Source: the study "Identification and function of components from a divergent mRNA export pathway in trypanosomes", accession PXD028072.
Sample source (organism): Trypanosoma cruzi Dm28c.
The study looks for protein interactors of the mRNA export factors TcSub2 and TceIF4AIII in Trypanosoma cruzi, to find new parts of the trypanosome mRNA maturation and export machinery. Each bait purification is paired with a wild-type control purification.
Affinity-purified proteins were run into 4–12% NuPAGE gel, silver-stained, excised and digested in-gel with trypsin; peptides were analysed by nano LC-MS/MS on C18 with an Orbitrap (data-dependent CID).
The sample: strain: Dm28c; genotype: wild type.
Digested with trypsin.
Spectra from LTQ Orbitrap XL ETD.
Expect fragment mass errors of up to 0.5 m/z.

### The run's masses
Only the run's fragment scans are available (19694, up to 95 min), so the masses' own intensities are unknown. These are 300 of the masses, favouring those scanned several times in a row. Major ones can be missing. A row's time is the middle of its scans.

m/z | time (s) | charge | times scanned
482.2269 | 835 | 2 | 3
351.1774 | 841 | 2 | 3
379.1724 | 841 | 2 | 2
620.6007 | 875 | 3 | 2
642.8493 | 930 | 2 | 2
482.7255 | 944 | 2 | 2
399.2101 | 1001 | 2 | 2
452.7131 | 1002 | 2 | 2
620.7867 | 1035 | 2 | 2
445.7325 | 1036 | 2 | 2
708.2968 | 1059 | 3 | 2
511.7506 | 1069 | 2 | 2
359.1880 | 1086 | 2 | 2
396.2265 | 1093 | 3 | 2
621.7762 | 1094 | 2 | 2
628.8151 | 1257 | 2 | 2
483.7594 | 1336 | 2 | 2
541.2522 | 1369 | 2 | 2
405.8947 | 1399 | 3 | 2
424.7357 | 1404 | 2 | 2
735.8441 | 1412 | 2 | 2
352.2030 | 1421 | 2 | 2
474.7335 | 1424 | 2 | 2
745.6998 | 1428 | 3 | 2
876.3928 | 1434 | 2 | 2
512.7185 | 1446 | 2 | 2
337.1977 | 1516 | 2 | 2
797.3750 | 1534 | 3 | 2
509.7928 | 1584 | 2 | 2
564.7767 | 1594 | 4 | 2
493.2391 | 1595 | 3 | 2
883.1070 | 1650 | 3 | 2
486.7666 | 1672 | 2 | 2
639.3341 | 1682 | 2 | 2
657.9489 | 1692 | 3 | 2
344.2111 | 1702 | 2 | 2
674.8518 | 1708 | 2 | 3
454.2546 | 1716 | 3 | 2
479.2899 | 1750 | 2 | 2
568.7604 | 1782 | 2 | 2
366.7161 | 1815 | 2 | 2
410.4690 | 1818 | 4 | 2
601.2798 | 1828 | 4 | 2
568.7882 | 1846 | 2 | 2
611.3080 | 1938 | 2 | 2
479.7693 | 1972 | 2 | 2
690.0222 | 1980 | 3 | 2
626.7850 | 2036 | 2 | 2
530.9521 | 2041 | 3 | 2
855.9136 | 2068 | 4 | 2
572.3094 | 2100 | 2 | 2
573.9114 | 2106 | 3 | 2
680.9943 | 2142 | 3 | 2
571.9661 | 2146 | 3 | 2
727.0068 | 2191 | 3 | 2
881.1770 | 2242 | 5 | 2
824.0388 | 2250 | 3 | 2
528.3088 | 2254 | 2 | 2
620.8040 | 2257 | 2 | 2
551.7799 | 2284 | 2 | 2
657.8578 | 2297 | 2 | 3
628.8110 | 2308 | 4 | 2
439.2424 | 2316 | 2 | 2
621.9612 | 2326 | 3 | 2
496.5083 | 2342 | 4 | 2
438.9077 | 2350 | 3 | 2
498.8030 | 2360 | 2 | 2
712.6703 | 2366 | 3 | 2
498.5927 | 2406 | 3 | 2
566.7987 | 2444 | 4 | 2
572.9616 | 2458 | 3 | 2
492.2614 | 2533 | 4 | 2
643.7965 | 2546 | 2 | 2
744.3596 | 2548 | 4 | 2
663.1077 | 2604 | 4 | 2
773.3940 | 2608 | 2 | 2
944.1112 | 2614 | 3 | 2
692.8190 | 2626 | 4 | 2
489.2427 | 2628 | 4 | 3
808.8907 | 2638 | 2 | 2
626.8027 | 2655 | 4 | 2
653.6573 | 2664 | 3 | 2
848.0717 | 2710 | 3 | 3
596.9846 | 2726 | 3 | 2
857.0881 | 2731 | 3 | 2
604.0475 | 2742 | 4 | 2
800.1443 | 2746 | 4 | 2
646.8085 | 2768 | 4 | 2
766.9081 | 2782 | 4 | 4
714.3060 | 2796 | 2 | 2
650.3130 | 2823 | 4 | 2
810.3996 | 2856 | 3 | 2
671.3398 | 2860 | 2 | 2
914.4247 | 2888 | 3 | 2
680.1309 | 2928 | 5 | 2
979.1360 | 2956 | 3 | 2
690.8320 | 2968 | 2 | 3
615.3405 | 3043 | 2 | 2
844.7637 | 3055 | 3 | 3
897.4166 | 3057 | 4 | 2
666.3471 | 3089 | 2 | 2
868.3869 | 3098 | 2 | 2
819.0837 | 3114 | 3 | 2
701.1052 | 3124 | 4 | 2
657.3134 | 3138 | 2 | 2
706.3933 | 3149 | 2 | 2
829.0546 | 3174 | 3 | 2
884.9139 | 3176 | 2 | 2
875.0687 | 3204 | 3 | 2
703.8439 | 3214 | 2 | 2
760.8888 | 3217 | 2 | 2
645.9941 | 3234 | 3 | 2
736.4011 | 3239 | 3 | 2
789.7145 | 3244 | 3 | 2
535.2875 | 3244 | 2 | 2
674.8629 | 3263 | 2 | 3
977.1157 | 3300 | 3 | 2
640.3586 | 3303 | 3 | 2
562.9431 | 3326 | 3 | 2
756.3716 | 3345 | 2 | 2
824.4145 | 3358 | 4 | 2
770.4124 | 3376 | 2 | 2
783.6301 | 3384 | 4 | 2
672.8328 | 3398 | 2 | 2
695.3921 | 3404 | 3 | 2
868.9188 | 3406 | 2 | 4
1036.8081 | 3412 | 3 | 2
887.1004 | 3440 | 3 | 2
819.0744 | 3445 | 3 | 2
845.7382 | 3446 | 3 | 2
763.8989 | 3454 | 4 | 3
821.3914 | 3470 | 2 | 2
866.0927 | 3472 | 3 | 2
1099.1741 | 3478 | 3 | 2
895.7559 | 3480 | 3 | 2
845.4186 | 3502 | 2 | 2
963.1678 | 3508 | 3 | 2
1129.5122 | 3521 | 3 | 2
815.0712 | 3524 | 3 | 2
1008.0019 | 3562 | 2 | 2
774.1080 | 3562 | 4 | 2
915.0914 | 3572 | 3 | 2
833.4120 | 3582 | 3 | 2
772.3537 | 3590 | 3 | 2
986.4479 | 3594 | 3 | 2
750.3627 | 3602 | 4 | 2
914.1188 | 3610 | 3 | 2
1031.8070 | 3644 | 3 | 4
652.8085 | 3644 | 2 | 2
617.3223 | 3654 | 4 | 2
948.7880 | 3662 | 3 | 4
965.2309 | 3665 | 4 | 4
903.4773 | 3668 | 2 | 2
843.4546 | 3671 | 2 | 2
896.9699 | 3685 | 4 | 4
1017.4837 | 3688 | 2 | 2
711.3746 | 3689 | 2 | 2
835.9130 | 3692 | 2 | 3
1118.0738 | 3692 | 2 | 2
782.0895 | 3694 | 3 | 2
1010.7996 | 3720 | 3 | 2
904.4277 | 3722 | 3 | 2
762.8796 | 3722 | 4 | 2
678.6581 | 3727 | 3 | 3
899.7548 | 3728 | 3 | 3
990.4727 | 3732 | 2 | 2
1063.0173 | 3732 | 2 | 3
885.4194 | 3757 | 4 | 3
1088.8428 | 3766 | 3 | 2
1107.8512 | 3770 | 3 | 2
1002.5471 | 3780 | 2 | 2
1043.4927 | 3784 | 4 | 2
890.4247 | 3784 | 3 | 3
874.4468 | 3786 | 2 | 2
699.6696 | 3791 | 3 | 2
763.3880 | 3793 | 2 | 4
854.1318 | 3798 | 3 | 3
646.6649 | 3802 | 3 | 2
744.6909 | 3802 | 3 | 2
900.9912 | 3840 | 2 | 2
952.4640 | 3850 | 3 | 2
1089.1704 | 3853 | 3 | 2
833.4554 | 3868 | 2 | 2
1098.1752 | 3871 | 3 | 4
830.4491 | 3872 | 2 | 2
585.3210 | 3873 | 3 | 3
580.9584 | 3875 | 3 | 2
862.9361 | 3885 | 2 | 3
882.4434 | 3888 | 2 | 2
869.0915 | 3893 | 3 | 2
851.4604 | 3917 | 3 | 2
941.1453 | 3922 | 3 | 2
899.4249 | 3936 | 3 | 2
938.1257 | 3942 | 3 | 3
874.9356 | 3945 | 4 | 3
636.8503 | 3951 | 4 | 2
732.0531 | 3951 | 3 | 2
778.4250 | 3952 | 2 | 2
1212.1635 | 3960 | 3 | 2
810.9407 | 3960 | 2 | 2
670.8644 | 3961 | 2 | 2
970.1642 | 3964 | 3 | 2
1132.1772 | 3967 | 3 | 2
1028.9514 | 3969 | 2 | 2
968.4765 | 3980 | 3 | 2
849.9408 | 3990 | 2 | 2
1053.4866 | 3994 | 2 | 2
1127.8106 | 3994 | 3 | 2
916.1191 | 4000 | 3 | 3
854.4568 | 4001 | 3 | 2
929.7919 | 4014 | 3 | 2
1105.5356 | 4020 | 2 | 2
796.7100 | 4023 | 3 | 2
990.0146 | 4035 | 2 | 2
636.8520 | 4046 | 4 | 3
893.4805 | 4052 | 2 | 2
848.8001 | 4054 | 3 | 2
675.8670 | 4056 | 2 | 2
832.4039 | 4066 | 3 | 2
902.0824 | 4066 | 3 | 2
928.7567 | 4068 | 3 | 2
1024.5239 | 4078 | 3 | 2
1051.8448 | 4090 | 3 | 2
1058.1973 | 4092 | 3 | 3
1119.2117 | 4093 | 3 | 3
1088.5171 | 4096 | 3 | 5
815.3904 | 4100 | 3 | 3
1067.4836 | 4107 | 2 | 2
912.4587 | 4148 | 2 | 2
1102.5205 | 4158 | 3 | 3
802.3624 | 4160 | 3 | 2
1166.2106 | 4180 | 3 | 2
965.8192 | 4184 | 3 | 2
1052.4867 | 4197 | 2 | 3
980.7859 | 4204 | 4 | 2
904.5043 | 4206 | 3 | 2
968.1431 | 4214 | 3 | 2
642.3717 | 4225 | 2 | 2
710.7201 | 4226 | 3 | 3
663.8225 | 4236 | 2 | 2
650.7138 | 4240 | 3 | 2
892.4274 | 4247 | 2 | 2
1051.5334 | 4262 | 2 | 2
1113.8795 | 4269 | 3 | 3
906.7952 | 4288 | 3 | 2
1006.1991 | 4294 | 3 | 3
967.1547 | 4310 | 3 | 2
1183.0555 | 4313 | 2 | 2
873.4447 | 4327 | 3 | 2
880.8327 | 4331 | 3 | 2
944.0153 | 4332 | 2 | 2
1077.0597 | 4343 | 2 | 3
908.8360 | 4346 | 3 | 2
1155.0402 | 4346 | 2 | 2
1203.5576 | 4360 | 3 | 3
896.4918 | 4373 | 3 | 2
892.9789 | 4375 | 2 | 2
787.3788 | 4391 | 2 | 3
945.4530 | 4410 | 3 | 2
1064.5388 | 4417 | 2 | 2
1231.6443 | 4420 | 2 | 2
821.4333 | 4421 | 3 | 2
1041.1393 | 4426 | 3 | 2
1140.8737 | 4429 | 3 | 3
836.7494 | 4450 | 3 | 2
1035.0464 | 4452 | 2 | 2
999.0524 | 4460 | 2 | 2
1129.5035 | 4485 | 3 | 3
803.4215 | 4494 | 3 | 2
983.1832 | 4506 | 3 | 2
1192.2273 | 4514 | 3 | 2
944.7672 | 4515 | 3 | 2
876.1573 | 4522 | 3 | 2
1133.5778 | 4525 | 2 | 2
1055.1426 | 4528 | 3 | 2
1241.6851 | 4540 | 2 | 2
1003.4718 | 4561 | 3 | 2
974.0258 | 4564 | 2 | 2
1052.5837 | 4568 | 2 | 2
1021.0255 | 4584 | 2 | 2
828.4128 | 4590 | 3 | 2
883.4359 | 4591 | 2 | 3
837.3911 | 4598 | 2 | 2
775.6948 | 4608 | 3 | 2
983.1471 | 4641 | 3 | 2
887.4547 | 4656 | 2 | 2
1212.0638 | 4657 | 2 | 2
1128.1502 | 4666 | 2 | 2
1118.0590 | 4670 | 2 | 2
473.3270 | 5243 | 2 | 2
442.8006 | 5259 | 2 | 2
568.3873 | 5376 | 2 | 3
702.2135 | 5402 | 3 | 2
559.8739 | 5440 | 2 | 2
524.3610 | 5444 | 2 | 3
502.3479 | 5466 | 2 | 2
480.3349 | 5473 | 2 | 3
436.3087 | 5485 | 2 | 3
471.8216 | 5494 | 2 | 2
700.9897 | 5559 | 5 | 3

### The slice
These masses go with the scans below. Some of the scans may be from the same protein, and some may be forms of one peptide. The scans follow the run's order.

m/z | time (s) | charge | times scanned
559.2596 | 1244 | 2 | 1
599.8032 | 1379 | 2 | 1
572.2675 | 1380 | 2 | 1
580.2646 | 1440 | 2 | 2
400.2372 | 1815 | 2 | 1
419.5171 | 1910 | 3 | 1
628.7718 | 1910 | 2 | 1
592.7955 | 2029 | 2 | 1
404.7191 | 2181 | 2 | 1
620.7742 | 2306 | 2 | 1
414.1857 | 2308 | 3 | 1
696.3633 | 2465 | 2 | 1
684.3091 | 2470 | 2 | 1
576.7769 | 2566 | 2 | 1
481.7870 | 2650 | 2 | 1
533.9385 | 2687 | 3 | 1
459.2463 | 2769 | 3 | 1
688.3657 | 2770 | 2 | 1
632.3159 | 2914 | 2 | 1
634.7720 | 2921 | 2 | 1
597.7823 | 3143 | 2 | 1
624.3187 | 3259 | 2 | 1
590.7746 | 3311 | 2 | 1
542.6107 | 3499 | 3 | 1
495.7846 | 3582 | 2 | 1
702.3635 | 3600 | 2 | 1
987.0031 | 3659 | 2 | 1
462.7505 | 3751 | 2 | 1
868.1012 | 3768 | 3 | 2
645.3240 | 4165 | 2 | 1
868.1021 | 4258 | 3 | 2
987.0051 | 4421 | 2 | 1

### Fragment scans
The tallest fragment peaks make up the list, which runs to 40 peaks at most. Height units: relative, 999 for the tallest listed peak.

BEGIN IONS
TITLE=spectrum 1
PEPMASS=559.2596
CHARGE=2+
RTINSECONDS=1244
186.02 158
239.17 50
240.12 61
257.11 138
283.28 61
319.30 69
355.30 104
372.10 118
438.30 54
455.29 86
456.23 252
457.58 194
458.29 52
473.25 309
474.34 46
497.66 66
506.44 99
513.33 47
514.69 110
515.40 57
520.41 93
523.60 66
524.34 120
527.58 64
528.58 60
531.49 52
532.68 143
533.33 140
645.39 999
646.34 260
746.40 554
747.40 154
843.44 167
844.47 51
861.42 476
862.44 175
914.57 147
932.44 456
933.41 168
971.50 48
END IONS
Marked peaks:
319.30 → y3 +ATK
645.39 → y6 +PND
746.40 → y7 +T
861.42 → y8 +D
932.44 → y9 +A
186.02 → b2 +AN
257.11 → b3 +A
372.10 → b4 +D
473.25 → b5 +T
971.50 → b10
843.44 → y8-H2O
239.17 → b3-H2O
240.12 → b3-NH3
455.29 → b5-H2O
456.23 → b5-NH3
474.34 → b5+i
646.34 → y6+i
747.40 → y7+i
862.44 → y8+i
933.41 → y9+i
Suggested sequence: ANADTPNDATK
Confidence: secure
From: Pyruvate, phosphate dikinase (ppdk2, Q9GN79)

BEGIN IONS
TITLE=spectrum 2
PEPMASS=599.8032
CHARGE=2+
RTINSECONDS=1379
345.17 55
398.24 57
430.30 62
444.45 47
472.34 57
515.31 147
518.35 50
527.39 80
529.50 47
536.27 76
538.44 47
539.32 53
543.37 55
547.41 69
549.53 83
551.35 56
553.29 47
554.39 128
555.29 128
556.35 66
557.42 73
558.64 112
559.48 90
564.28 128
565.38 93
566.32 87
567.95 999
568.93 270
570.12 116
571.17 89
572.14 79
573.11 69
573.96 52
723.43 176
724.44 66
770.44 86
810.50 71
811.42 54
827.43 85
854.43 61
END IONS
Marked peaks: nothing assigned
Suggested sequence: no peptide assigned

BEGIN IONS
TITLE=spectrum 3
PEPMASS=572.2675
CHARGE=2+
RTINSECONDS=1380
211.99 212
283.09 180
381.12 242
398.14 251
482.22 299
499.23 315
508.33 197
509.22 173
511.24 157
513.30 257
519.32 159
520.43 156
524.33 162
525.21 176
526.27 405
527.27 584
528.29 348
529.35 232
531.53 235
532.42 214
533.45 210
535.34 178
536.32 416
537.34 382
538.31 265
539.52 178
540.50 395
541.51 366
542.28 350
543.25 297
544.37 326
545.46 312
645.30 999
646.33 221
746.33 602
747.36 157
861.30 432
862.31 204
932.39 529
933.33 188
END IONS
Marked peaks:
645.30 → y6
746.33 → y7 +T
861.30 → y8 +D
932.39 → y9 +A
211.99 → b2 +(+26.02)-AN
283.09 → b3 +A
398.14 → b4 +D
499.23 → b5 +T
381.12 → b4-NH3
482.22 → b5-NH3
646.33 → y6+i
747.36 → y7+i
862.31 → y8+i
933.33 → y9+i
Suggested sequence: (+26.02)-ANADTPNDATK
Confidence: outside chance
From: Pyruvate, phosphate dikinase (ppdk2, Q9GN79), if the peptide is right

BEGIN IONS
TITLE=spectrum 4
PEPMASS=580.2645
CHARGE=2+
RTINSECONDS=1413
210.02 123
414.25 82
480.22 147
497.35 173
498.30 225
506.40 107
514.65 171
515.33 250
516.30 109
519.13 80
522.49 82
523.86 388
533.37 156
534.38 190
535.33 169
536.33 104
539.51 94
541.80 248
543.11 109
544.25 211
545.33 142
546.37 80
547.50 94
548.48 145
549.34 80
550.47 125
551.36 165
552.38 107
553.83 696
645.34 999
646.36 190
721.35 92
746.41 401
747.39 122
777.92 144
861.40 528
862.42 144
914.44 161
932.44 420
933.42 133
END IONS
Relative to scan 1, the neutral mass is about 42.01 Da heavier. Shared peaks include that scan's y6, y7, y8 and y9. Moved by the same mass: that scan's b4 to 414.25, b5 to 515.33.
Marked peaks:
645.34 → y6
746.41 → y7 +T
861.40 → y8 +D
932.44 → y9 +A
523.86 → y10^2 +N
414.25 → b4
515.33 → b5 +T
914.44 → y9-H2O
210.02 → b2-H2O
498.30 → b5-NH3
516.30 → b5+i
646.36 → y6+i
747.39 → y7+i
862.42 → y8+i
933.42 → y9+i
Suggested sequence: (+42.01)-ANADTPNDATK
Confidence: favoured
From: Pyruvate, phosphate dikinase (ppdk2, Q9GN79), if the peptide is right

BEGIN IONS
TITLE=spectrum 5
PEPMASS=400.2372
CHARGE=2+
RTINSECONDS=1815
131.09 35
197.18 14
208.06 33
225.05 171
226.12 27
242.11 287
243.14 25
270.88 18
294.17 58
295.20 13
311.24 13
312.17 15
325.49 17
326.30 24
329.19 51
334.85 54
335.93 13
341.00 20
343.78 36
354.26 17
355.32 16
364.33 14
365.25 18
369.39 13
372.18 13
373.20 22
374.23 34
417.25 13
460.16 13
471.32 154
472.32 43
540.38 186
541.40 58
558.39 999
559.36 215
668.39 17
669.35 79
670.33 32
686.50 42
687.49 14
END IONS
Marked peaks:
374.23 → y3 +NLK
471.32 → y4 +P
558.39 → y5 +S
686.50 → y6 +Q
343.78 → y6^2
242.11 → b2 +LQ
329.19 → b3 +S
669.35 → y6-NH3
225.05 → b2-NH3
540.38 → b5 or y5-H2O
472.32 → y4+i
559.36 → y5+i
670.33 → y6-NH3+i
687.49 → y6+i
Suggested sequence: LQSPNLK
Confidence: probable
From: Pyruvate, phosphate dikinase (ppdk2, Q9GN79)

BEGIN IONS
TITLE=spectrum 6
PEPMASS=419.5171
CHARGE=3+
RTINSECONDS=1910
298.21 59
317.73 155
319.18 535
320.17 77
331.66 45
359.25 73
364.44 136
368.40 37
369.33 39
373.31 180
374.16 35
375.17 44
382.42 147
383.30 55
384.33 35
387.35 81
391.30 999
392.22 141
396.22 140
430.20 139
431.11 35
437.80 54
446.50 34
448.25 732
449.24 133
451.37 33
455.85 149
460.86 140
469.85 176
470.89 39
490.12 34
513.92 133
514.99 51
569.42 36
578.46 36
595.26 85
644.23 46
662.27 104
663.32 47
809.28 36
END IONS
Marked peaks:
319.18 → y3 +GSR
448.25 → y4 +E
595.26 → y5 +F
298.21 → y5^2
513.92 → y8^2 +HM(+15.99)F
662.27 → b5
331.66 → b5^2
809.28 → b6 +F
469.85 → b7^2 +E
430.20 → y4-H2O
644.23 → b5-H2O
396.22 → b6-H2O^2
460.86 → b7-H2O^2
431.11 → y4-H2O+i
449.24 → y4+i
663.32 → b5+i
Suggested sequence: TEHM(+15.99)FFEGSR
Confidence: secure
From: Pyruvate, phosphate dikinase (ppdk2, Q9GN79)

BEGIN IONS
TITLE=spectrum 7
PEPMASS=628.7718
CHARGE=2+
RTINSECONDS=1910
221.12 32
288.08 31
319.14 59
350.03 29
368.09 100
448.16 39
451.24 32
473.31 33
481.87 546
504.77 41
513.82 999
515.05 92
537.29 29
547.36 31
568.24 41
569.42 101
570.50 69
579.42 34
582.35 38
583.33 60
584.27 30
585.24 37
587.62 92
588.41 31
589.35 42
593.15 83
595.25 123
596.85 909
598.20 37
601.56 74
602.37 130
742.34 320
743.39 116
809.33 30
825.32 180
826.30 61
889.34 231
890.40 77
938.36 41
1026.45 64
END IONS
The same neutral mass as scan 6, in a different charge state and at about the same time. The peaks in common include scan 6's b6, y3, y4, y5 and y8^2.
Marked peaks:
319.14 → y3 +GSR
448.16 → y4 +E
595.25 → y5 +F
742.34 → y6 +F
889.34 → y7 +M(+15.99)
1026.45 → y8 +H
513.82 → y8^2
368.09 → b3 +TEH
809.33 → b6 +M(+15.99)FF
938.36 → b7 +E
569.42 → y9-H2O^2
350.03 → b3-H2O
743.39 → y6+i
890.40 → y7+i
Suggested sequence: TEHM(+15.99)FFEGSR
Confidence: secure
From: Pyruvate, phosphate dikinase (ppdk2, Q9GN79)

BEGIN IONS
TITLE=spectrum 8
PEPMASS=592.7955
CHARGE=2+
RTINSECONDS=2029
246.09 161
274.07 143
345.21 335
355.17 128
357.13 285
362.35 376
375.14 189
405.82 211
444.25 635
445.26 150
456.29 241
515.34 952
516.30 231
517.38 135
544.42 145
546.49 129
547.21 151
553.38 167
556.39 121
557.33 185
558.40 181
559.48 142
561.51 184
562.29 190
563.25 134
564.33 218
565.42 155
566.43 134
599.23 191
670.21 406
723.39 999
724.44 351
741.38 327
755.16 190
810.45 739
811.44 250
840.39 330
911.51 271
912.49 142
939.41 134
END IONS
Marked peaks:
345.21 → y3 +VAR
444.25 → y4 +V
515.34 → y5 +A
723.39 → y7 +HA
362.35 → y7^2
810.45 → y8 +S
405.82 → y8^2
911.51 → y9 +T
456.29 → y9^2
274.07 → b3 +(+27.99)-GGM
375.14 → b4 +T
599.23 → b6 +SH
670.21 → b7 +A
741.38 → b8 +A
840.39 → b9 +V
939.41 → b10 +V
357.13 → b4-H2O
246.09 → a3 or y2
445.26 → y4+i
516.30 → y5+i
724.44 → y7+i
811.44 → y8+i
912.49 → y9+i
Suggested sequence: (+27.99)-GGMTSHAAVVAR
Confidence: probable
From: Pyruvate, phosphate dikinase (ppdk2, Q9GN79)

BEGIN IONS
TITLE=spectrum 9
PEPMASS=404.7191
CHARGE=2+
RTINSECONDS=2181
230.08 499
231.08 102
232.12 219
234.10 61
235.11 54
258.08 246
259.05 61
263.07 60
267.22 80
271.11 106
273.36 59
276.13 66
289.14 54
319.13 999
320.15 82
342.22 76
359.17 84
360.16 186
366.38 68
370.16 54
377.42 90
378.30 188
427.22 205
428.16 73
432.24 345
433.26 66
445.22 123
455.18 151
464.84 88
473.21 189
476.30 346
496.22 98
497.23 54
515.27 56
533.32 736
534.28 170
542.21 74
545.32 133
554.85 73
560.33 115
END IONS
Marked peaks:
232.12 → y2 +GR
319.13 → y3 +S
432.24 → y4 +L
533.32 → y5 +T
267.22 → y5^2
276.13 → b2 +QF
515.27 → y5-H2O
258.08 → b2-H2O
359.17 → b3-H2O
360.16 → b3-NH3
473.21 → b4-NH3
560.33 → b5-NH3
433.26 → y4+i
534.28 → y5+i
Suggested sequence: QFTLSGR
Confidence: secure
From: Pyruvate, phosphate dikinase (ppdk2, Q9GN79)

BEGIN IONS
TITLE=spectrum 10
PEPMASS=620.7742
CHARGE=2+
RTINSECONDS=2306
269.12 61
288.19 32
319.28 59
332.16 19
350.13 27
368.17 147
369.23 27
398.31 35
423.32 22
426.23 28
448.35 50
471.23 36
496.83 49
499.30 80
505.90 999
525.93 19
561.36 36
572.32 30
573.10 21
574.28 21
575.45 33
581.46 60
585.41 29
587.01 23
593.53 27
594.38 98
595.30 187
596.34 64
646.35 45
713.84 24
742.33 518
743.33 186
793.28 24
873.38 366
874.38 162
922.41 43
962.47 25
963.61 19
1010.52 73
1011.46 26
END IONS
Against scan 7, this peptide measures about 16.00 Da lighter. Recurring here: scan 7's b3, y3, y4, y5 and y6. Moved by the same mass, divided by the ion's charge: that scan's b6 to 793.28, b7 to 922.41, y7 to 873.38, y8 to 1010.52, y8^2 to 505.90.
Marked peaks:
319.28 → y3 +GSR
448.35 → y4 +E
595.30 → y5 +F
742.33 → y6 +F
873.38 → y7 +M
1010.52 → y8 +H
505.90 → y8^2
368.17 → b3 +TEH
499.30 → b4 +M
646.35 → b5 +F
793.28 → b6 +F
922.41 → b7 +E
350.13 → b3-H2O
471.23 → a4
369.23 → b3+i
596.34 → y5+i
743.33 → y6+i
874.38 → y7+i
1011.46 → y8+i
Suggested sequence: TEHMFFEGSR
Confidence: secure
From: Pyruvate, phosphate dikinase (ppdk2, Q9GN79)

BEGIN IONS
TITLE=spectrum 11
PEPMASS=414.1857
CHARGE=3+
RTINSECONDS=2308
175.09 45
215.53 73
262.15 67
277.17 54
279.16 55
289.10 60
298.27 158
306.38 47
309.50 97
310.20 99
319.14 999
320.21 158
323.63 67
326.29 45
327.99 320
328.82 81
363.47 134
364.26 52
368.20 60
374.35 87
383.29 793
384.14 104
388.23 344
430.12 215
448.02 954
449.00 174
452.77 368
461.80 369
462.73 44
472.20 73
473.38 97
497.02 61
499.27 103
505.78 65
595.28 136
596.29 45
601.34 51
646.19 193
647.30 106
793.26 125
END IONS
The same neutral mass as scan 10, in a different charge state and at about the same time. Recurring here: that scan's b3, b4, b5, b6, y3, y4, y5 and y8^2.
Marked peaks:
175.09 → y1 +R
262.15 → y2 +S
319.14 → y3 +G
448.02 → y4 +E
595.28 → y5 +F
298.27 → y5^2
505.78 → y8^2 +HMF
368.20 → b3 +TEH
499.27 → b4 +M
646.19 → b5 +F
323.63 → b5^2
793.26 → b6 +F
461.80 → b7^2 +E
430.12 → y4-H2O
289.10 → y5-H2O^2
388.23 → b6-H2O^2
452.77 → b7-H2O^2
449.00 → y4+i
596.29 → y5+i
647.30 → b5+i
Suggested sequence: TEHMFFEGSR
Confidence: secure
From: Pyruvate, phosphate dikinase (ppdk2, Q9GN79)

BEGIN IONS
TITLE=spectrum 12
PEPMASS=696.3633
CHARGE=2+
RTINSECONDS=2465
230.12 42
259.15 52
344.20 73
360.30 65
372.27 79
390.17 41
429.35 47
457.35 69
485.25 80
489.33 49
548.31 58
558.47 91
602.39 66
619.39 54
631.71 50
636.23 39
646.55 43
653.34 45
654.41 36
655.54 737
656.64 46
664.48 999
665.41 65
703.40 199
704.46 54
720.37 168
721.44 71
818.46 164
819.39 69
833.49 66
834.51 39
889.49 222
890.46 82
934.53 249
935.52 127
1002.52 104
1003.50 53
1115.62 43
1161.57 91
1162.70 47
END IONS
Marked peaks:
360.30 → y3 +GRK
489.33 → y4 +E
602.39 → y5 +L
703.40 → y6 +T
818.46 → y7 +D
889.49 → y8 +A
1002.52 → y9 +L
1115.62 → y10 +I
558.47 → y10^2
390.17 → b3 +EM(+15.99)I
259.15 → b2-H2O
372.27 → b3-H2O
485.25 → b4-H2O
704.46 → y6+i
819.39 → y7+i
890.46 → y8+i
1003.50 → y9+i
Suggested sequence: EM(+15.99)ILADTLEGRK
Confidence: secure
From: Pyruvate, phosphate dikinase (ppdk2, Q9GN79)

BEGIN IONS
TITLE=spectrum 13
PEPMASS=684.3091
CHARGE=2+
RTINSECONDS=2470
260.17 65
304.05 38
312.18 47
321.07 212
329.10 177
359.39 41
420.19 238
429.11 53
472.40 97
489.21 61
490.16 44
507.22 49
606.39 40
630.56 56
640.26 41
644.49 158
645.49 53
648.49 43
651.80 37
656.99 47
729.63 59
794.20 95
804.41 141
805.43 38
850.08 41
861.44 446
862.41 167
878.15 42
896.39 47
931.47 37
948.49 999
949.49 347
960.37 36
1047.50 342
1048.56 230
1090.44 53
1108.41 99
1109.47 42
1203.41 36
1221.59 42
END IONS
Marked peaks:
260.17 → y2 +IK
359.39 → y3 +V
472.40 → y4 +L
644.49 → y6 +GD
804.41 → y7 +C(+57.02)
861.44 → y8 +G
948.49 → y9 +S
1047.50 → y10 +V
321.07 → b2 +C(+57.02)C(+57.02)
420.19 → b3 +V
507.22 → b4 +S
896.39 → b8
1108.41 → b10 +LV
1221.59 → b11 +I
931.47 → y9-NH3
304.05 → b2-NH3
489.21 → b4-H2O
1090.44 → b10-H2O
1203.41 → b11-H2O
645.49 → y6+i
805.43 → y7+i
862.41 → y8+i
949.49 → y9+i
1048.56 → y10+i
1109.47 → b10+i
Suggested sequence: C(+57.02)C(+57.02)VSGC(+57.02)GDLVIK
Confidence: secure
From: Pyruvate, phosphate dikinase (ppdk2, Q9GN79)

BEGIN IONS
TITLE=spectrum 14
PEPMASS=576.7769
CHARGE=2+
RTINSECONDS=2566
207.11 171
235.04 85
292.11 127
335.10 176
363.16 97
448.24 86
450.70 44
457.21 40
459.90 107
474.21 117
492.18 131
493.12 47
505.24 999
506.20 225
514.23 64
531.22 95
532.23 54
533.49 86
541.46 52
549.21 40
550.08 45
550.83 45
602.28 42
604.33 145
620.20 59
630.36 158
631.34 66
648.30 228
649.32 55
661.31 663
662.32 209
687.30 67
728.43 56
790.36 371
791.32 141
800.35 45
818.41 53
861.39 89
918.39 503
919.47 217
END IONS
Marked peaks:
335.10 → y2 +C(+57.02)R
448.24 → y3 +L
505.24 → y4 +G
604.33 → y5 +V
661.31 → y6 +G
790.36 → y7 +E
861.39 → y8 +A
918.39 → y9 +G
459.90 → y9^2
533.49 → y10^2 +F
235.04 → b2 +SF
292.11 → b3 +G
363.16 → b4 +A
492.18 → b5 +E
549.21 → b6 +G
648.30 → b7 +V
818.41 → b9 +GL
450.70 → y9-H2O^2
474.21 → b5-H2O
531.22 → b6-H2O
630.36 → b7-H2O
687.30 → b8-H2O
800.35 → b9-H2O
207.11 → a2
620.20 → a7
493.12 → b5+i
506.20 → y4+i
631.34 → b7-H2O+i
649.32 → b7+i
662.32 → y6+i
791.32 → y7+i
919.47 → y9+i
Suggested sequence: SFGAEGVGLC(+57.02)R
Confidence: secure
From: Pyruvate, phosphate dikinase (ppdk2, Q9GN79)

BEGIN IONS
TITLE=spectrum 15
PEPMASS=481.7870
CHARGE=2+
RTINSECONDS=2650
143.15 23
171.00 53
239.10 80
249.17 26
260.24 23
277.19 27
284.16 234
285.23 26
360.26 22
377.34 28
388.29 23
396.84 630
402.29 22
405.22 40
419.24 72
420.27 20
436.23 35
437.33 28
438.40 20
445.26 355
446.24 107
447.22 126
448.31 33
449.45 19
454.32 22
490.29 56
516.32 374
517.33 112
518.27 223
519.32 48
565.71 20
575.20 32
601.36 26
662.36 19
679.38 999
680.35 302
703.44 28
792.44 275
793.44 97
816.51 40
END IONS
Marked peaks:
260.24 → y2 +LK
388.29 → y3 +Q
445.26 → y4 +G
516.32 → y5 +A
679.38 → y6 +Y
792.44 → y7 +I
396.84 → y7^2
171.00 → b2 +GL
284.16 → b3 +I
447.22 → b4 +Y
518.27 → b5 +A
575.20 → b6 +G
703.44 → b7 +Q
816.51 → b8 +L
662.36 → y6-NH3
143.15 → a2
419.24 → a4
490.29 → a5
446.24 → y4+i
448.31 → b4+i
517.33 → y5+i
519.32 → b5+i
680.35 → y6+i
793.44 → y7+i
Suggested sequence: GLIYAGQLK
Confidence: secure
From: Pyruvate, phosphate dikinase (ppdk2, Q9GN79)

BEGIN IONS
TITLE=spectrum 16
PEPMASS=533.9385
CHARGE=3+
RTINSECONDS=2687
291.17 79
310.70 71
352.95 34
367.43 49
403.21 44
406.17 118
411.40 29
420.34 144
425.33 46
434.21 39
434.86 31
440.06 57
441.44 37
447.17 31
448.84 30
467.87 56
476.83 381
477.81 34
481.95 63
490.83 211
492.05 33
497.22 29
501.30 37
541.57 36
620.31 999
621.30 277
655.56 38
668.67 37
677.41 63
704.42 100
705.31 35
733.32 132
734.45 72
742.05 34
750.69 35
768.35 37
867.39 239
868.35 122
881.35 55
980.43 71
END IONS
Marked peaks:
291.17 → y3 +GSK
406.17 → y4 +D
620.31 → y6 +TL
310.70 → y6^2
733.32 → y7 +I
367.43 → y7^2
448.84 → y8^2 +Y
677.41 → y12^2
403.21 → b3 +VFR
704.42 → b6 +EGD
867.39 → b7 +Y
434.21 → b7^2
980.43 → b8 +I
490.83 → b8^2
621.30 → y6+i
705.31 → b6+i
734.45 → y7+i
868.35 → b7+i
Suggested sequence: VFREGDYITLDGSK
Confidence: secure
From: Pyruvate, phosphate dikinase (ppdk2, Q9GN79)

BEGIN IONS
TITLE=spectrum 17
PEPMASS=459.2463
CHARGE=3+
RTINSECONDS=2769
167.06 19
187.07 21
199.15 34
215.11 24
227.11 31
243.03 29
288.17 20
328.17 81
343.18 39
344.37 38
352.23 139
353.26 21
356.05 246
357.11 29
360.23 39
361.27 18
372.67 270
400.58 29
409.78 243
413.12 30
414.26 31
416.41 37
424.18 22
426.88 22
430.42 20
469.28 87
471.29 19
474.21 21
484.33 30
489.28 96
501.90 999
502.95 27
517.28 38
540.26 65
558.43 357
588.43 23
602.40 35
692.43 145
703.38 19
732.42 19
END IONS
Relative to scan 12, the neutral mass is about 15.99 Da lighter. Shared peaks include that scan's y3, y4, y5 and y6.
Marked peaks:
360.23 → y3 +GRK
489.28 → y4 +E
602.40 → y5 +L
703.38 → y6 +T
352.23 → y6^2
409.78 → y7^2 +D
501.90 → y9^2 +LA
372.67 → y10^3 +I
243.03 → b2-H2O
356.05 → b3-H2O
469.28 → b4-H2O
540.26 → b5-H2O
328.17 → b6-H2O^2
558.43 → y10^2 or b5
357.11 → b3-H2O+i
Suggested sequence: EMILADTLEGRK
Confidence: secure
From: Pyruvate, phosphate dikinase (ppdk2, Q9GN79)

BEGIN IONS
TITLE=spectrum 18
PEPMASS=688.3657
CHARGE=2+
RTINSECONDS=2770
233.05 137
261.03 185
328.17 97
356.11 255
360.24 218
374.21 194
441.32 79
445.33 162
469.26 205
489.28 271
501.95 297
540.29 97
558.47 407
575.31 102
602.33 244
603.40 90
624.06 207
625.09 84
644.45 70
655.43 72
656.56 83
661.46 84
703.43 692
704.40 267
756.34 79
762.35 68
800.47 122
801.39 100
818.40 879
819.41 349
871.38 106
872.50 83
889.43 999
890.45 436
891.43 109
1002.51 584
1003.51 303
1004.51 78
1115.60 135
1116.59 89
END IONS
The same neutral mass as scan 17, in a different charge state and at about the same time. The peaks in common include scan 17's y3, y4, y5, y6 and y9^2.
Marked peaks:
360.24 → y3 +GRK
489.28 → y4 +E
602.33 → y5 +L
703.43 → y6 +T
818.40 → y7 +D
889.43 → y8 +A
445.33 → y8^2
1002.51 → y9 +L
501.95 → y9^2
1115.60 → y10 +I
558.47 → y10^2
624.06 → y11^2 +M
261.03 → b2 +EM
374.21 → b3 +I
800.47 → y7-H2O
871.38 → y8-H2O
356.11 → b3-H2O
469.26 → b4-H2O
540.29 → b5-H2O
655.43 → b6-H2O
756.34 → b7-H2O
233.05 → a2
603.40 → y5+i
704.40 → y6+i
819.41 → y7+i
890.45 → y8+i
1003.51 → y9+i
1116.59 → y10+i
Suggested sequence: EMILADTLEGRK
Confidence: secure
From: Pyruvate, phosphate dikinase (ppdk2, Q9GN79)

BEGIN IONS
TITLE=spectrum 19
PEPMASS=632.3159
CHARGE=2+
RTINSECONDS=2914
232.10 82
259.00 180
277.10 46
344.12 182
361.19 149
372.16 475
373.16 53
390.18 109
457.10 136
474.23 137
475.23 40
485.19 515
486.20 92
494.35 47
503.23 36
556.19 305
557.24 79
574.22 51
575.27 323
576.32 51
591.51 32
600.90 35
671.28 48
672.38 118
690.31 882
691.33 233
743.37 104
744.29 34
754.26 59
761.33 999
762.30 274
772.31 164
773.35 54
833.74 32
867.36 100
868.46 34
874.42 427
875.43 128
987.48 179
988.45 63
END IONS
Against scan 12, this peptide measures about 128.09 Da lighter. Shared peaks include scan 12's b3. Moved by the same mass: that scan's y3 to 232.10 (y2 here), y4 to 361.19 (y3 here), y5 to 474.23 (y4 here), y6 to 575.27 (y5 here), y7 to 690.31 (y6 here).
Marked peaks:
232.10 → y2 +GR
361.19 → y3 +E
474.23 → y4 +L
575.27 → y5 +T
690.31 → y6 +D
761.33 → y7 +A
874.42 → y8 +L
987.48 → y9 +I
494.35 → y9^2
277.10 → b2 +EM(+15.99)
390.18 → b3 +I
503.23 → b4 +L
574.22 → b5 +A
344.12 → y3-NH3
672.38 → y6-H2O
743.37 → y7-H2O
259.00 → b2-H2O
372.16 → b3-H2O
485.19 → b4-H2O
556.19 → b5-H2O
671.28 → b6-H2O
772.31 → b7-H2O
373.16 → b3-H2O+i
486.20 → b4-H2O+i
576.32 → y5+i
691.33 → y6+i
762.30 → y7+i
875.43 → y8+i
988.45 → y9+i
Suggested sequence: EM(+15.99)ILADTLEGR
Confidence: secure
From: Pyruvate, phosphate dikinase (ppdk2, Q9GN79)

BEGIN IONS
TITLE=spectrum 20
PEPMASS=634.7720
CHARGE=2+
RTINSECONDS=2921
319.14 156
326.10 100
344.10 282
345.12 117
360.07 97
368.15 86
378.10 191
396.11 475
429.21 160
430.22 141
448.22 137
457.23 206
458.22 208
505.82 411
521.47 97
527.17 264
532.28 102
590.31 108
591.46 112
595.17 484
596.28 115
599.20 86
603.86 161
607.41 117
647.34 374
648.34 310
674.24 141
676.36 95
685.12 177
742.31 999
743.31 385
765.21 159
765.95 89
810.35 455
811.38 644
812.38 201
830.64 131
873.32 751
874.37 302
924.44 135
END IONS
Against scan 11, the neutral mass is about 27.99 Da heavier. The peaks in common include scan 11's y3, y4, y5 and y8^2. Moved by the same mass: scan 11's b3 to 396.11, b4 to 527.17, b5 to 674.24.
Marked peaks:
319.14 → y3 +GSR
448.22 → y4 +E
595.17 → y5 +F
742.31 → y6 +F
873.32 → y7 +M
505.82 → y8^2 +H
396.11 → b3 +(+27.99)-TEH
527.17 → b4 +M
674.24 → b5 +F
378.10 → b3-H2O
368.15 → a3
596.28 → y5+i
743.31 → y6+i
874.37 → y7+i
Suggested sequence: (+27.99)-TEHMFFEGSR
Confidence: uncertain
Other candidates: T(+27.99)EHMFFEGSR - outside chance
Localization is not certain.
From: Pyruvate, phosphate dikinase (ppdk2, Q9GN79)

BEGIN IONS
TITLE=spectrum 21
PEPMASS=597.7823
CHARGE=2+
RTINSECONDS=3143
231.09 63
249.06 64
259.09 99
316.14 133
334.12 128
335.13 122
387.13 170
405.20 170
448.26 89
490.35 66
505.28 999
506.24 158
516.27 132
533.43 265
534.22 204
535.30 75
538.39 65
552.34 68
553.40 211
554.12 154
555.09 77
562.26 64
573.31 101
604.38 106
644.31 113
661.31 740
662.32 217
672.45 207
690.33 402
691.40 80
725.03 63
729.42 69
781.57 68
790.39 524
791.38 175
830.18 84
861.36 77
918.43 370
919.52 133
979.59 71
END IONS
Compared with scan 14, this peptide measures about 42.01 Da heavier. Recurring here: that scan's y3, y4, y5, y6, y7, y8, y9 and y10^2. Shifted by that mass: that scan's b3 to 334.12, b4 to 405.20, b7 to 690.33.
Marked peaks:
335.13 → y2 +C(+57.02)R
448.26 → y3 +L
505.28 → y4 +G
604.38 → y5 +V
661.31 → y6 +G
790.39 → y7 +E
861.36 → y8 +A
918.43 → y9 +G
533.43 → y10^2 +F
334.12 → b3 +(+42.01)-SFG
405.20 → b4 +A
690.33 → b7 +EGV
644.31 → y6-NH3
259.09 → b2-H2O
316.14 → b3-H2O
387.13 → b4-H2O
516.27 → b5-H2O
573.31 → b6-H2O
729.42 → b8-H2O
249.06 → a2
506.24 → y4+i
662.32 → y6+i
691.40 → b7+i
791.38 → y7+i
919.52 → y9+i
Suggested sequence: (+42.01)-SFGAEGVGLC(+57.02)R
Confidence: favoured
From: Pyruvate, phosphate dikinase (ppdk2, Q9GN79), if the peptide is right

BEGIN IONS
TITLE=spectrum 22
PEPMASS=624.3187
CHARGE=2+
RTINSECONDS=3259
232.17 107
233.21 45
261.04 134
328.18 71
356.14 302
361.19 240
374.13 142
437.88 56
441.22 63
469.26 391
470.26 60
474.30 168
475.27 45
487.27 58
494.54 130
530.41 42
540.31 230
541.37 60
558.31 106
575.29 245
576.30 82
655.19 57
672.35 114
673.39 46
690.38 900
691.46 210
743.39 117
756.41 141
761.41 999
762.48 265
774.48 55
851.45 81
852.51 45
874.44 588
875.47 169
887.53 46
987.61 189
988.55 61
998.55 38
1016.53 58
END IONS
Against scan 19, this peptide measures about 15.99 Da lighter. The peaks in common include scan 19's y3, y4, y5, y6, y7, y8, y9 and y9^2. Moved by the same mass: scan 19's b2 to 261.04, b3 to 374.13, b4 to 487.27, b5 to 558.31.
Marked peaks:
232.17 → y2 +GR
361.19 → y3 +E
474.30 → y4 +L
575.29 → y5 +T
690.38 → y6 +D
761.41 → y7 +A
874.44 → y8 +L
437.88 → y8^2
987.61 → y9 +I
494.54 → y9^2
261.04 → b2 +EM
374.13 → b3 +I
487.27 → b4 +L
558.31 → b5 +A
774.48 → b7 +DT
887.53 → b8 +L
1016.53 → b9 +E
672.35 → y6-H2O
743.39 → y7-H2O
356.14 → b3-H2O
469.26 → b4-H2O
540.31 → b5-H2O
655.19 → b6-H2O
756.41 → b7-H2O
998.55 → b9-H2O
530.41 → a5
475.27 → y4+i
541.37 → b5-H2O+i
576.30 → y5+i
691.46 → y6+i
762.48 → y7+i
875.47 → y8+i
Suggested sequence: EMILADTLEGR
Confidence: secure
From: Pyruvate, phosphate dikinase (ppdk2, Q9GN79)

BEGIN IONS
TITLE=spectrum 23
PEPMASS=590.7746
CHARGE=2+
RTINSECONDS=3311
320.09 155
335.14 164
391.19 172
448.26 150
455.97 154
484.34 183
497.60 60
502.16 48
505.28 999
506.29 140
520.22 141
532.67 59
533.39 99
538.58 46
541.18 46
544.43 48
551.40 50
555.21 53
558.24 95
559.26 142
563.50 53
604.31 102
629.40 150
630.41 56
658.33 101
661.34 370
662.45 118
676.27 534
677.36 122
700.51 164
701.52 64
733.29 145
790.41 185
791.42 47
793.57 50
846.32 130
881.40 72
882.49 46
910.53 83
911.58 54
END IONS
Compared with scan 14, this peptide measures about 28.00 Da heavier. Shared peaks include scan 14's y2, y3, y4, y5, y6, y7 and y10^2. Moved by the same mass: scan 14's b3 to 320.09, b4 to 391.19, b5 to 520.22, b7 to 676.27, b9 to 846.32.
Marked peaks:
335.14 → y2 +C(+57.02)R
448.26 → y3 +L
505.28 → y4 +G
604.31 → y5 +V
661.34 → y6 +G
790.41 → y7 +E
533.39 → y10^2 +FGA
320.09 → b3 +(+27.99)-SFG
391.19 → b4 +A
520.22 → b5 +E
676.27 → b7 +GV
733.29 → b8 +G
846.32 → b9 +L
502.16 → b5-H2O
559.26 → b6-H2O
658.33 → b7-H2O
506.29 → y4+i
662.45 → y6+i
677.36 → b7+i
791.42 → y7+i
Suggested sequence: (+27.99)-SFGAEGVGLC(+57.02)R
Confidence: probable
From: Pyruvate, phosphate dikinase (ppdk2, Q9GN79)

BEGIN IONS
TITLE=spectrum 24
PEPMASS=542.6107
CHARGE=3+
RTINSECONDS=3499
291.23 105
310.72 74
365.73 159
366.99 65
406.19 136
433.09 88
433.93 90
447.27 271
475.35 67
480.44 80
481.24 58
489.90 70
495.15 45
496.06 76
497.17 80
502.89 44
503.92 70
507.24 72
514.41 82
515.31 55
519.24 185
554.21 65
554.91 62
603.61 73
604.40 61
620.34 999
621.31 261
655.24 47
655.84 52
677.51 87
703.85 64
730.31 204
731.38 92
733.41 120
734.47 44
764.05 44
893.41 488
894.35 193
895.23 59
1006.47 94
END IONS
Against scan 16, this peptide measures about 26.02 Da heavier. Recurring here: that scan's y3, y4, y6, y6^2, y7 and y12^2. Moved by the same mass, divided by the ion's charge: that scan's b6 to 730.31, b7 to 893.41, b7^2 to 447.27, b8 to 1006.47, b8^2 to 503.92.
Marked peaks:
291.23 → y3 +GSK
406.19 → y4 +D
519.24 → y5 +L
620.34 → y6 +T
310.72 → y6^2
733.41 → y7 +I
677.51 → y12^2
730.31 → b6
365.73 → b6^2
893.41 → b7 +Y
447.27 → b7^2
1006.47 → b8 +I
503.92 → b8^2
554.21 → b9^2 +T
621.31 → y6+i
731.38 → b6+i
734.47 → y7+i
894.35 → b7+i
Suggested sequence: (+26.02)-VFREGDYITLDGSK
Confidence: favoured
From: Pyruvate, phosphate dikinase (ppdk2, Q9GN79), if the peptide is right

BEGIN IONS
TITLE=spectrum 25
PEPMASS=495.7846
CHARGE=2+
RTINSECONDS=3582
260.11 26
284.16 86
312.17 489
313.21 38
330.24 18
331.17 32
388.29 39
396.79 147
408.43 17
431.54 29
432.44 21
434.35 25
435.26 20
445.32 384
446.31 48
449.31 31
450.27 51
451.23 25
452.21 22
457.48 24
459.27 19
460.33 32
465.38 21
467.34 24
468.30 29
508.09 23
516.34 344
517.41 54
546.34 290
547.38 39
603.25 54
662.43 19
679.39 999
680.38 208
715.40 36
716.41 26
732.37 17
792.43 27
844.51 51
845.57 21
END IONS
Compared with scan 15, the neutral mass is about 28.00 Da heavier. The peaks in common include scan 15's y2, y3, y4, y5, y6, y7 and y7^2. Moved by the same mass: that scan's b3 to 312.17, b5 to 546.34, b6 to 603.25, b8 to 844.51.
Marked peaks:
260.11 → y2 +LK
388.29 → y3 +Q
445.32 → y4 +G
516.34 → y5 +A
679.39 → y6 +Y
792.43 → y7 +I
396.79 → y7^2
312.17 → b3 +(+27.99)-GLI
546.34 → b5 +YA
603.25 → b6 +G
844.51 → b8 +QL
284.16 → a3
446.31 → y4+i
517.41 → y5+i
547.38 → b5+i
680.38 → y6+i
845.57 → b8+i
Suggested sequence: (+27.99)-GLIYAGQLK
Confidence: probable
From: Pyruvate, phosphate dikinase (ppdk2, Q9GN79)

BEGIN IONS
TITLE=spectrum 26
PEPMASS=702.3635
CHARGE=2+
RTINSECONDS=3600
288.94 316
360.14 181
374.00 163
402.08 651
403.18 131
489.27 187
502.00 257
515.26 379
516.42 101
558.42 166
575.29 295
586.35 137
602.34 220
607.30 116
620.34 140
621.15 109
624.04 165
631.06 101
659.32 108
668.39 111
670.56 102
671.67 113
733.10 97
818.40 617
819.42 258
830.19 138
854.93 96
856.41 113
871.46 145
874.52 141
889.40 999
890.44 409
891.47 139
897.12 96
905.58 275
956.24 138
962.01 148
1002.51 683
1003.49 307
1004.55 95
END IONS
Relative to scan 17, the neutral mass is about 28.00 Da heavier. Shared peaks include that scan's y3, y4, y5 and y9^2.
Marked peaks:
360.14 → y3 +GRK
489.27 → y4 +E
602.34 → y5 +L
818.40 → y7 +DT
889.40 → y8 +A
1002.51 → y9 +L
502.00 → y9^2
558.42 → y10^2 +I
624.04 → y11^2 +M
288.94 → b2 +(+27.99)-EM
402.08 → b3 +I
515.26 → b4 +L
586.35 → b5 +A
871.46 → y8-H2O
403.18 → b3+i
516.42 → b4+i
819.42 → y7+i
890.44 → y8+i
1003.49 → y9+i
Suggested sequence: (+27.99)-EMILADTLEGRK
Confidence: probable
From: Pyruvate, phosphate dikinase (ppdk2, Q9GN79)

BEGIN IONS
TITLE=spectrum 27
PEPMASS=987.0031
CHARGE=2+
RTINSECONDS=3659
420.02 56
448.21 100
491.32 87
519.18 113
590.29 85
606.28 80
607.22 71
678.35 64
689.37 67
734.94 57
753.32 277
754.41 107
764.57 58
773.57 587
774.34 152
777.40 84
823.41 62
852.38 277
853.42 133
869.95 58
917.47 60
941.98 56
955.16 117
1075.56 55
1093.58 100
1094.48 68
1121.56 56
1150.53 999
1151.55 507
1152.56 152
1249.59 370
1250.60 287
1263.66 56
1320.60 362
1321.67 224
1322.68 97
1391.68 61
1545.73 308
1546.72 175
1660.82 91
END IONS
Marked peaks:
491.32 → y5
606.28 → y6 +D
753.32 → y7 +F
852.38 → y8 +V
1093.58 → y10 +QI
1150.53 → y11 +G
1249.59 → y12 +V
1320.60 → y13 +A
1391.68 → y14 +A
1545.73 → y16 +PG
773.57 → y16^2
1660.82 → y17 +S(+27.99)
823.41 → b10
1121.56 → b13 +GQI
1075.56 → y10-H2O
764.57 → y16-H2O^2
754.41 → y7+i
853.42 → y8+i
1094.48 → y10+i
1151.55 → y11+i
1250.60 → y12+i
1321.67 → y13+i
1546.72 → y16+i
Suggested sequence: GLAAS(+27.99)PGAAVGQIVFDADSAK
Confidence: favoured
Other candidates: (+27.99)-GLAASPGAAVGQIVFDADSAK - outside chance
Localization is not certain.
From: Pyruvate, phosphate dikinase (ppdk2, Q9GN79)

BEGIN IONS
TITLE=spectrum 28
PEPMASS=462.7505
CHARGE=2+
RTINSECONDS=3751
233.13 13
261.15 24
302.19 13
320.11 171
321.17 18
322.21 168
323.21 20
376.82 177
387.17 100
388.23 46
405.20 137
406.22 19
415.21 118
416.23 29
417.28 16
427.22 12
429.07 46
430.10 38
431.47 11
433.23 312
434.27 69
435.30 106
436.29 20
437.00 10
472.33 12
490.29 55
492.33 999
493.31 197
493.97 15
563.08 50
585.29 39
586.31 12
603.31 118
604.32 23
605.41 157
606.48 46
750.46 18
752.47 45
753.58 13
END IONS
Marked peaks:
322.21 → y2 +FR
435.30 → y3 +I
492.33 → y4 +G
605.41 → y5 +L
752.47 → y6 +F
376.82 → y6^2
320.11 → b3 +GDF
433.23 → b4 +L
490.29 → b5 +G
603.31 → b6 +I
415.21 → b4-H2O
585.29 → b6-H2O
405.20 → a4
436.29 → y3+i
493.31 → y4+i
586.31 → b6-H2O+i
604.32 → b6+i
606.48 → y5+i
753.58 → y6+i
Suggested sequence: GDFLGIFR
Confidence: secure
From: Pyruvate, phosphate dikinase (ppdk2, Q9GN79)

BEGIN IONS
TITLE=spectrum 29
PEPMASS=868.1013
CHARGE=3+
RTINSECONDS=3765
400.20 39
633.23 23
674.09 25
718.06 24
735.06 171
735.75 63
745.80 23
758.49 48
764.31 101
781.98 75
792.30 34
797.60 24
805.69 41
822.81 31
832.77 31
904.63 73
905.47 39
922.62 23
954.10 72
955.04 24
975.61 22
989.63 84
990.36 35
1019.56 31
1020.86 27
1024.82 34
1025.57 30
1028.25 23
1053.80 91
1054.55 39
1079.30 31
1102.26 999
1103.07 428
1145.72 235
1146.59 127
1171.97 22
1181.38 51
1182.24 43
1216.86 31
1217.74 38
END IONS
Marked peaks:
904.63 → y16^2
954.10 → y17^2 +V
989.63 → y18^2 +A
1053.80 → y20^2 +GA
1102.26 → y21^2 +P
735.06 → y21^3
1145.72 → y22^2 +S
764.31 → y22^3
1181.38 → y23^2 +A
1216.86 → y24^2 +A
400.20 → b5
Suggested sequence: GLAASPGAAVGQIVFDADSAKEWS(+27.99)AR
Confidence: outside chance
Other candidates: GLAASPGAAVGQIVFDADS(+27.99)AKEWSAR - outside chance
Localization is not certain.
From: Pyruvate, phosphate dikinase (ppdk2, Q9GN79), if the peptide is right

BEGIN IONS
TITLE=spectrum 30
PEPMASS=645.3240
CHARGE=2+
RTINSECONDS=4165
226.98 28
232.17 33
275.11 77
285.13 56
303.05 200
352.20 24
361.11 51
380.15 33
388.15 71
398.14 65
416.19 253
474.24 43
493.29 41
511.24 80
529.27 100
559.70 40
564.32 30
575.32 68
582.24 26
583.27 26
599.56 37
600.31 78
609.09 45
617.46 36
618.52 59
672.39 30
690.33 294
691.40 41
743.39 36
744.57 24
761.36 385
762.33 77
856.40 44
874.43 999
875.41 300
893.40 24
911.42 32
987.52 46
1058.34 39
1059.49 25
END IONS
Relative to scan 19, this peptide measures about 26.02 Da heavier. Recurring here: that scan's y2, y3, y4, y5, y6, y7, y8 and y9. Shifted by that mass: scan 19's b2 to 303.05, b3 to 416.19, b4 to 529.27, b5 to 600.31.
Marked peaks:
232.17 → y2 +GR
361.11 → y3 +E
474.24 → y4 +L
575.32 → y5 +T
690.33 → y6 +D
761.36 → y7 +A
874.43 → y8 +L
987.52 → y9 +I
303.05 → b2 +(+26.02)-EM(+15.99)
416.19 → b3 +I
529.27 → b4 +L
600.31 → b5 +A
672.39 → y6-H2O
743.39 → y7-H2O
856.40 → y8-H2O
285.13 → b2-H2O
398.14 → b3-H2O
511.24 → b4-H2O
582.24 → b5-H2O
911.42 → b8-H2O
275.11 → a2
388.15 → a3
691.40 → y6+i
762.33 → y7+i
875.41 → y8+i
Suggested sequence: (+26.02)-EM(+15.99)ILADTLEGR
Confidence: favoured
From: Pyruvate, phosphate dikinase (ppdk2, Q9GN79), if the peptide is right

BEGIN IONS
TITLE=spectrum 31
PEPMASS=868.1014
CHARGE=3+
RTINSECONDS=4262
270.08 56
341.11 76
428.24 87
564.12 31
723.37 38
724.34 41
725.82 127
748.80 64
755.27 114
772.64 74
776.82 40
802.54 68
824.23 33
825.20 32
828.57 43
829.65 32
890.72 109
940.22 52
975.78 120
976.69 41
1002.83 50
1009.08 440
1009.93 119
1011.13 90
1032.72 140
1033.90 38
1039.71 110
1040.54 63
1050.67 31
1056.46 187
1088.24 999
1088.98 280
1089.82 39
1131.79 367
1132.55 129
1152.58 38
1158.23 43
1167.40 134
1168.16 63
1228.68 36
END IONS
Marked peaks:
890.72 → y16^2
940.22 → y17^2 +V
975.78 → y18^2 +A
1039.71 → y20^2 +GA
1088.24 → y21^2 +P
725.82 → y21^3
1131.79 → y22^2 +S
1167.40 → y23^2 +A
270.08 → b3 +(+27.99)-GLA
341.11 → b4 +A
428.24 → b5 +S
724.34 → b9
564.12 → b7-H2O
Suggested sequence: (+27.99)-GLAASPGAAVGQIVFDADSAKEWSAR
Confidence: outside chance
From: Pyruvate, phosphate dikinase (ppdk2, Q9GN79), if the peptide is right

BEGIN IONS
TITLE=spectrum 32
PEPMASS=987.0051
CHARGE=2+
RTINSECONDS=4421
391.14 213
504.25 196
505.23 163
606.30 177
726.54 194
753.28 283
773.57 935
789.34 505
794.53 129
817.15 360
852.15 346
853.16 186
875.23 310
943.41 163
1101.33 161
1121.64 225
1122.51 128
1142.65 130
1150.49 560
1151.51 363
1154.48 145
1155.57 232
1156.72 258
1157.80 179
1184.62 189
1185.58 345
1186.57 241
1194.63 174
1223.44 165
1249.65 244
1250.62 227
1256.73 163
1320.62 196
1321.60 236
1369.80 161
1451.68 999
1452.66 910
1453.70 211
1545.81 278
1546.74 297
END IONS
Marked peaks:
606.30 → y6
753.28 → y7 +F
1150.49 → y11
1249.65 → y12 +V
1320.62 → y13 +A
1545.81 → y16 +PGA
773.57 → y16^2
817.15 → y17^2 +S
1121.64 → b13
852.15 → y8 or y18^2
1122.51 → b13+i
1151.51 → y11+i
1250.62 → y12+i
1546.74 → y16+i
Suggested sequence: (+27.99)-GLAASPGAAVGQIVFDADSAK
Confidence: outside chance
From: Pyruvate, phosphate dikinase (ppdk2, Q9GN79), if the peptide is right

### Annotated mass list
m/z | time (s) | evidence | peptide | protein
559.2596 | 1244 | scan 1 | ANADTPNDATK | ppdk2
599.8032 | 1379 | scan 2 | unlabelled | -
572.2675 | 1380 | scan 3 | (+26.02)-ANADTPNDATK (only a guess) | ppdk2, if the peptide is right
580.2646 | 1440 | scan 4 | (+42.01)-ANADTPNDATK (uncertain) | ppdk2, if the peptide is right
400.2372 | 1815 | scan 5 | LQSPNLK | ppdk2
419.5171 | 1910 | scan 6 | TEHM(+15.99)FFEGSR | ppdk2
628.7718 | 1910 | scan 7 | TEHM(+15.99)FFEGSR | ppdk2
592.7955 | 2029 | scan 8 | (+27.99)-GGMTSHAAVVAR | ppdk2
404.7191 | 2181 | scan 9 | QFTLSGR | ppdk2
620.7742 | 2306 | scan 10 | TEHMFFEGSR | ppdk2
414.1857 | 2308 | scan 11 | TEHMFFEGSR | ppdk2
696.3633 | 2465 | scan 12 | EM(+15.99)ILADTLEGRK | ppdk2
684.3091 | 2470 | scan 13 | C(+57.02)C(+57.02)VSGC(+57.02)GDLVIK | ppdk2
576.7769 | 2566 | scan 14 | SFGAEGVGLC(+57.02)R | ppdk2
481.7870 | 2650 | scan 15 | GLIYAGQLK | ppdk2
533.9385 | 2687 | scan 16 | VFREGDYITLDGSK | ppdk2
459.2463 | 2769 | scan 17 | EMILADTLEGRK | ppdk2
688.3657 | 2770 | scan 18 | EMILADTLEGRK | ppdk2
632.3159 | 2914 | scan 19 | EM(+15.99)ILADTLEGR | ppdk2
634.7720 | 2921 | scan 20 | (+27.99)-TEHMFFEGSR (site uncertain) | ppdk2
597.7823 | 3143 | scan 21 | (+42.01)-SFGAEGVGLC(+57.02)R (uncertain) | ppdk2, if the peptide is right
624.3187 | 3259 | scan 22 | EMILADTLEGR | ppdk2
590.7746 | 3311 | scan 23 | (+27.99)-SFGAEGVGLC(+57.02)R | ppdk2
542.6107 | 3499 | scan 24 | (+26.02)-VFREGDYITLDGSK (uncertain) | ppdk2, if the peptide is right
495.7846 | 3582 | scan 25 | (+27.99)-GLIYAGQLK | ppdk2
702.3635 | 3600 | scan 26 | (+27.99)-EMILADTLEGRK | ppdk2
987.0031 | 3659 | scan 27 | GLAAS(+27.99)PGAAVGQIVFDADSAK (site uncertain) | ppdk2
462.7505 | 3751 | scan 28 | GDFLGIFR | ppdk2
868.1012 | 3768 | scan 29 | GLAASPGAAVGQIVFDADSAKEWS(+27.99)AR (only a guess) | ppdk2, if the peptide is right
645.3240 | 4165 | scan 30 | (+26.02)-EM(+15.99)ILADTLEGR (uncertain) | ppdk2, if the peptide is right
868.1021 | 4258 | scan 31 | (+27.99)-GLAASPGAAVGQIVFDADSAKEWSAR (only a guess) | ppdk2, if the peptide is right
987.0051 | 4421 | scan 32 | (+27.99)-GLAASPGAAVGQIVFDADSAK (only a guess) | ppdk2, if the peptide is right

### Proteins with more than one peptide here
- Scans 1, 5, 6, 7, 8, 9, 10, 11, 12, 13, 14, 15, 16, 17, 18, 19, 20, 22, 23, 25, 26, 27 and 28: 13 peptides of Pyruvate, phosphate dikinase (ppdk2, Q9GN79). These scans cover residues 423-443, 478-489, 494-505, 508-544, 564-574, 577-597, 603-614 and 626-633 of its 913 residues. Scans 3, 4, 21, 24, 29, 30, 31 and 32 may belong here too.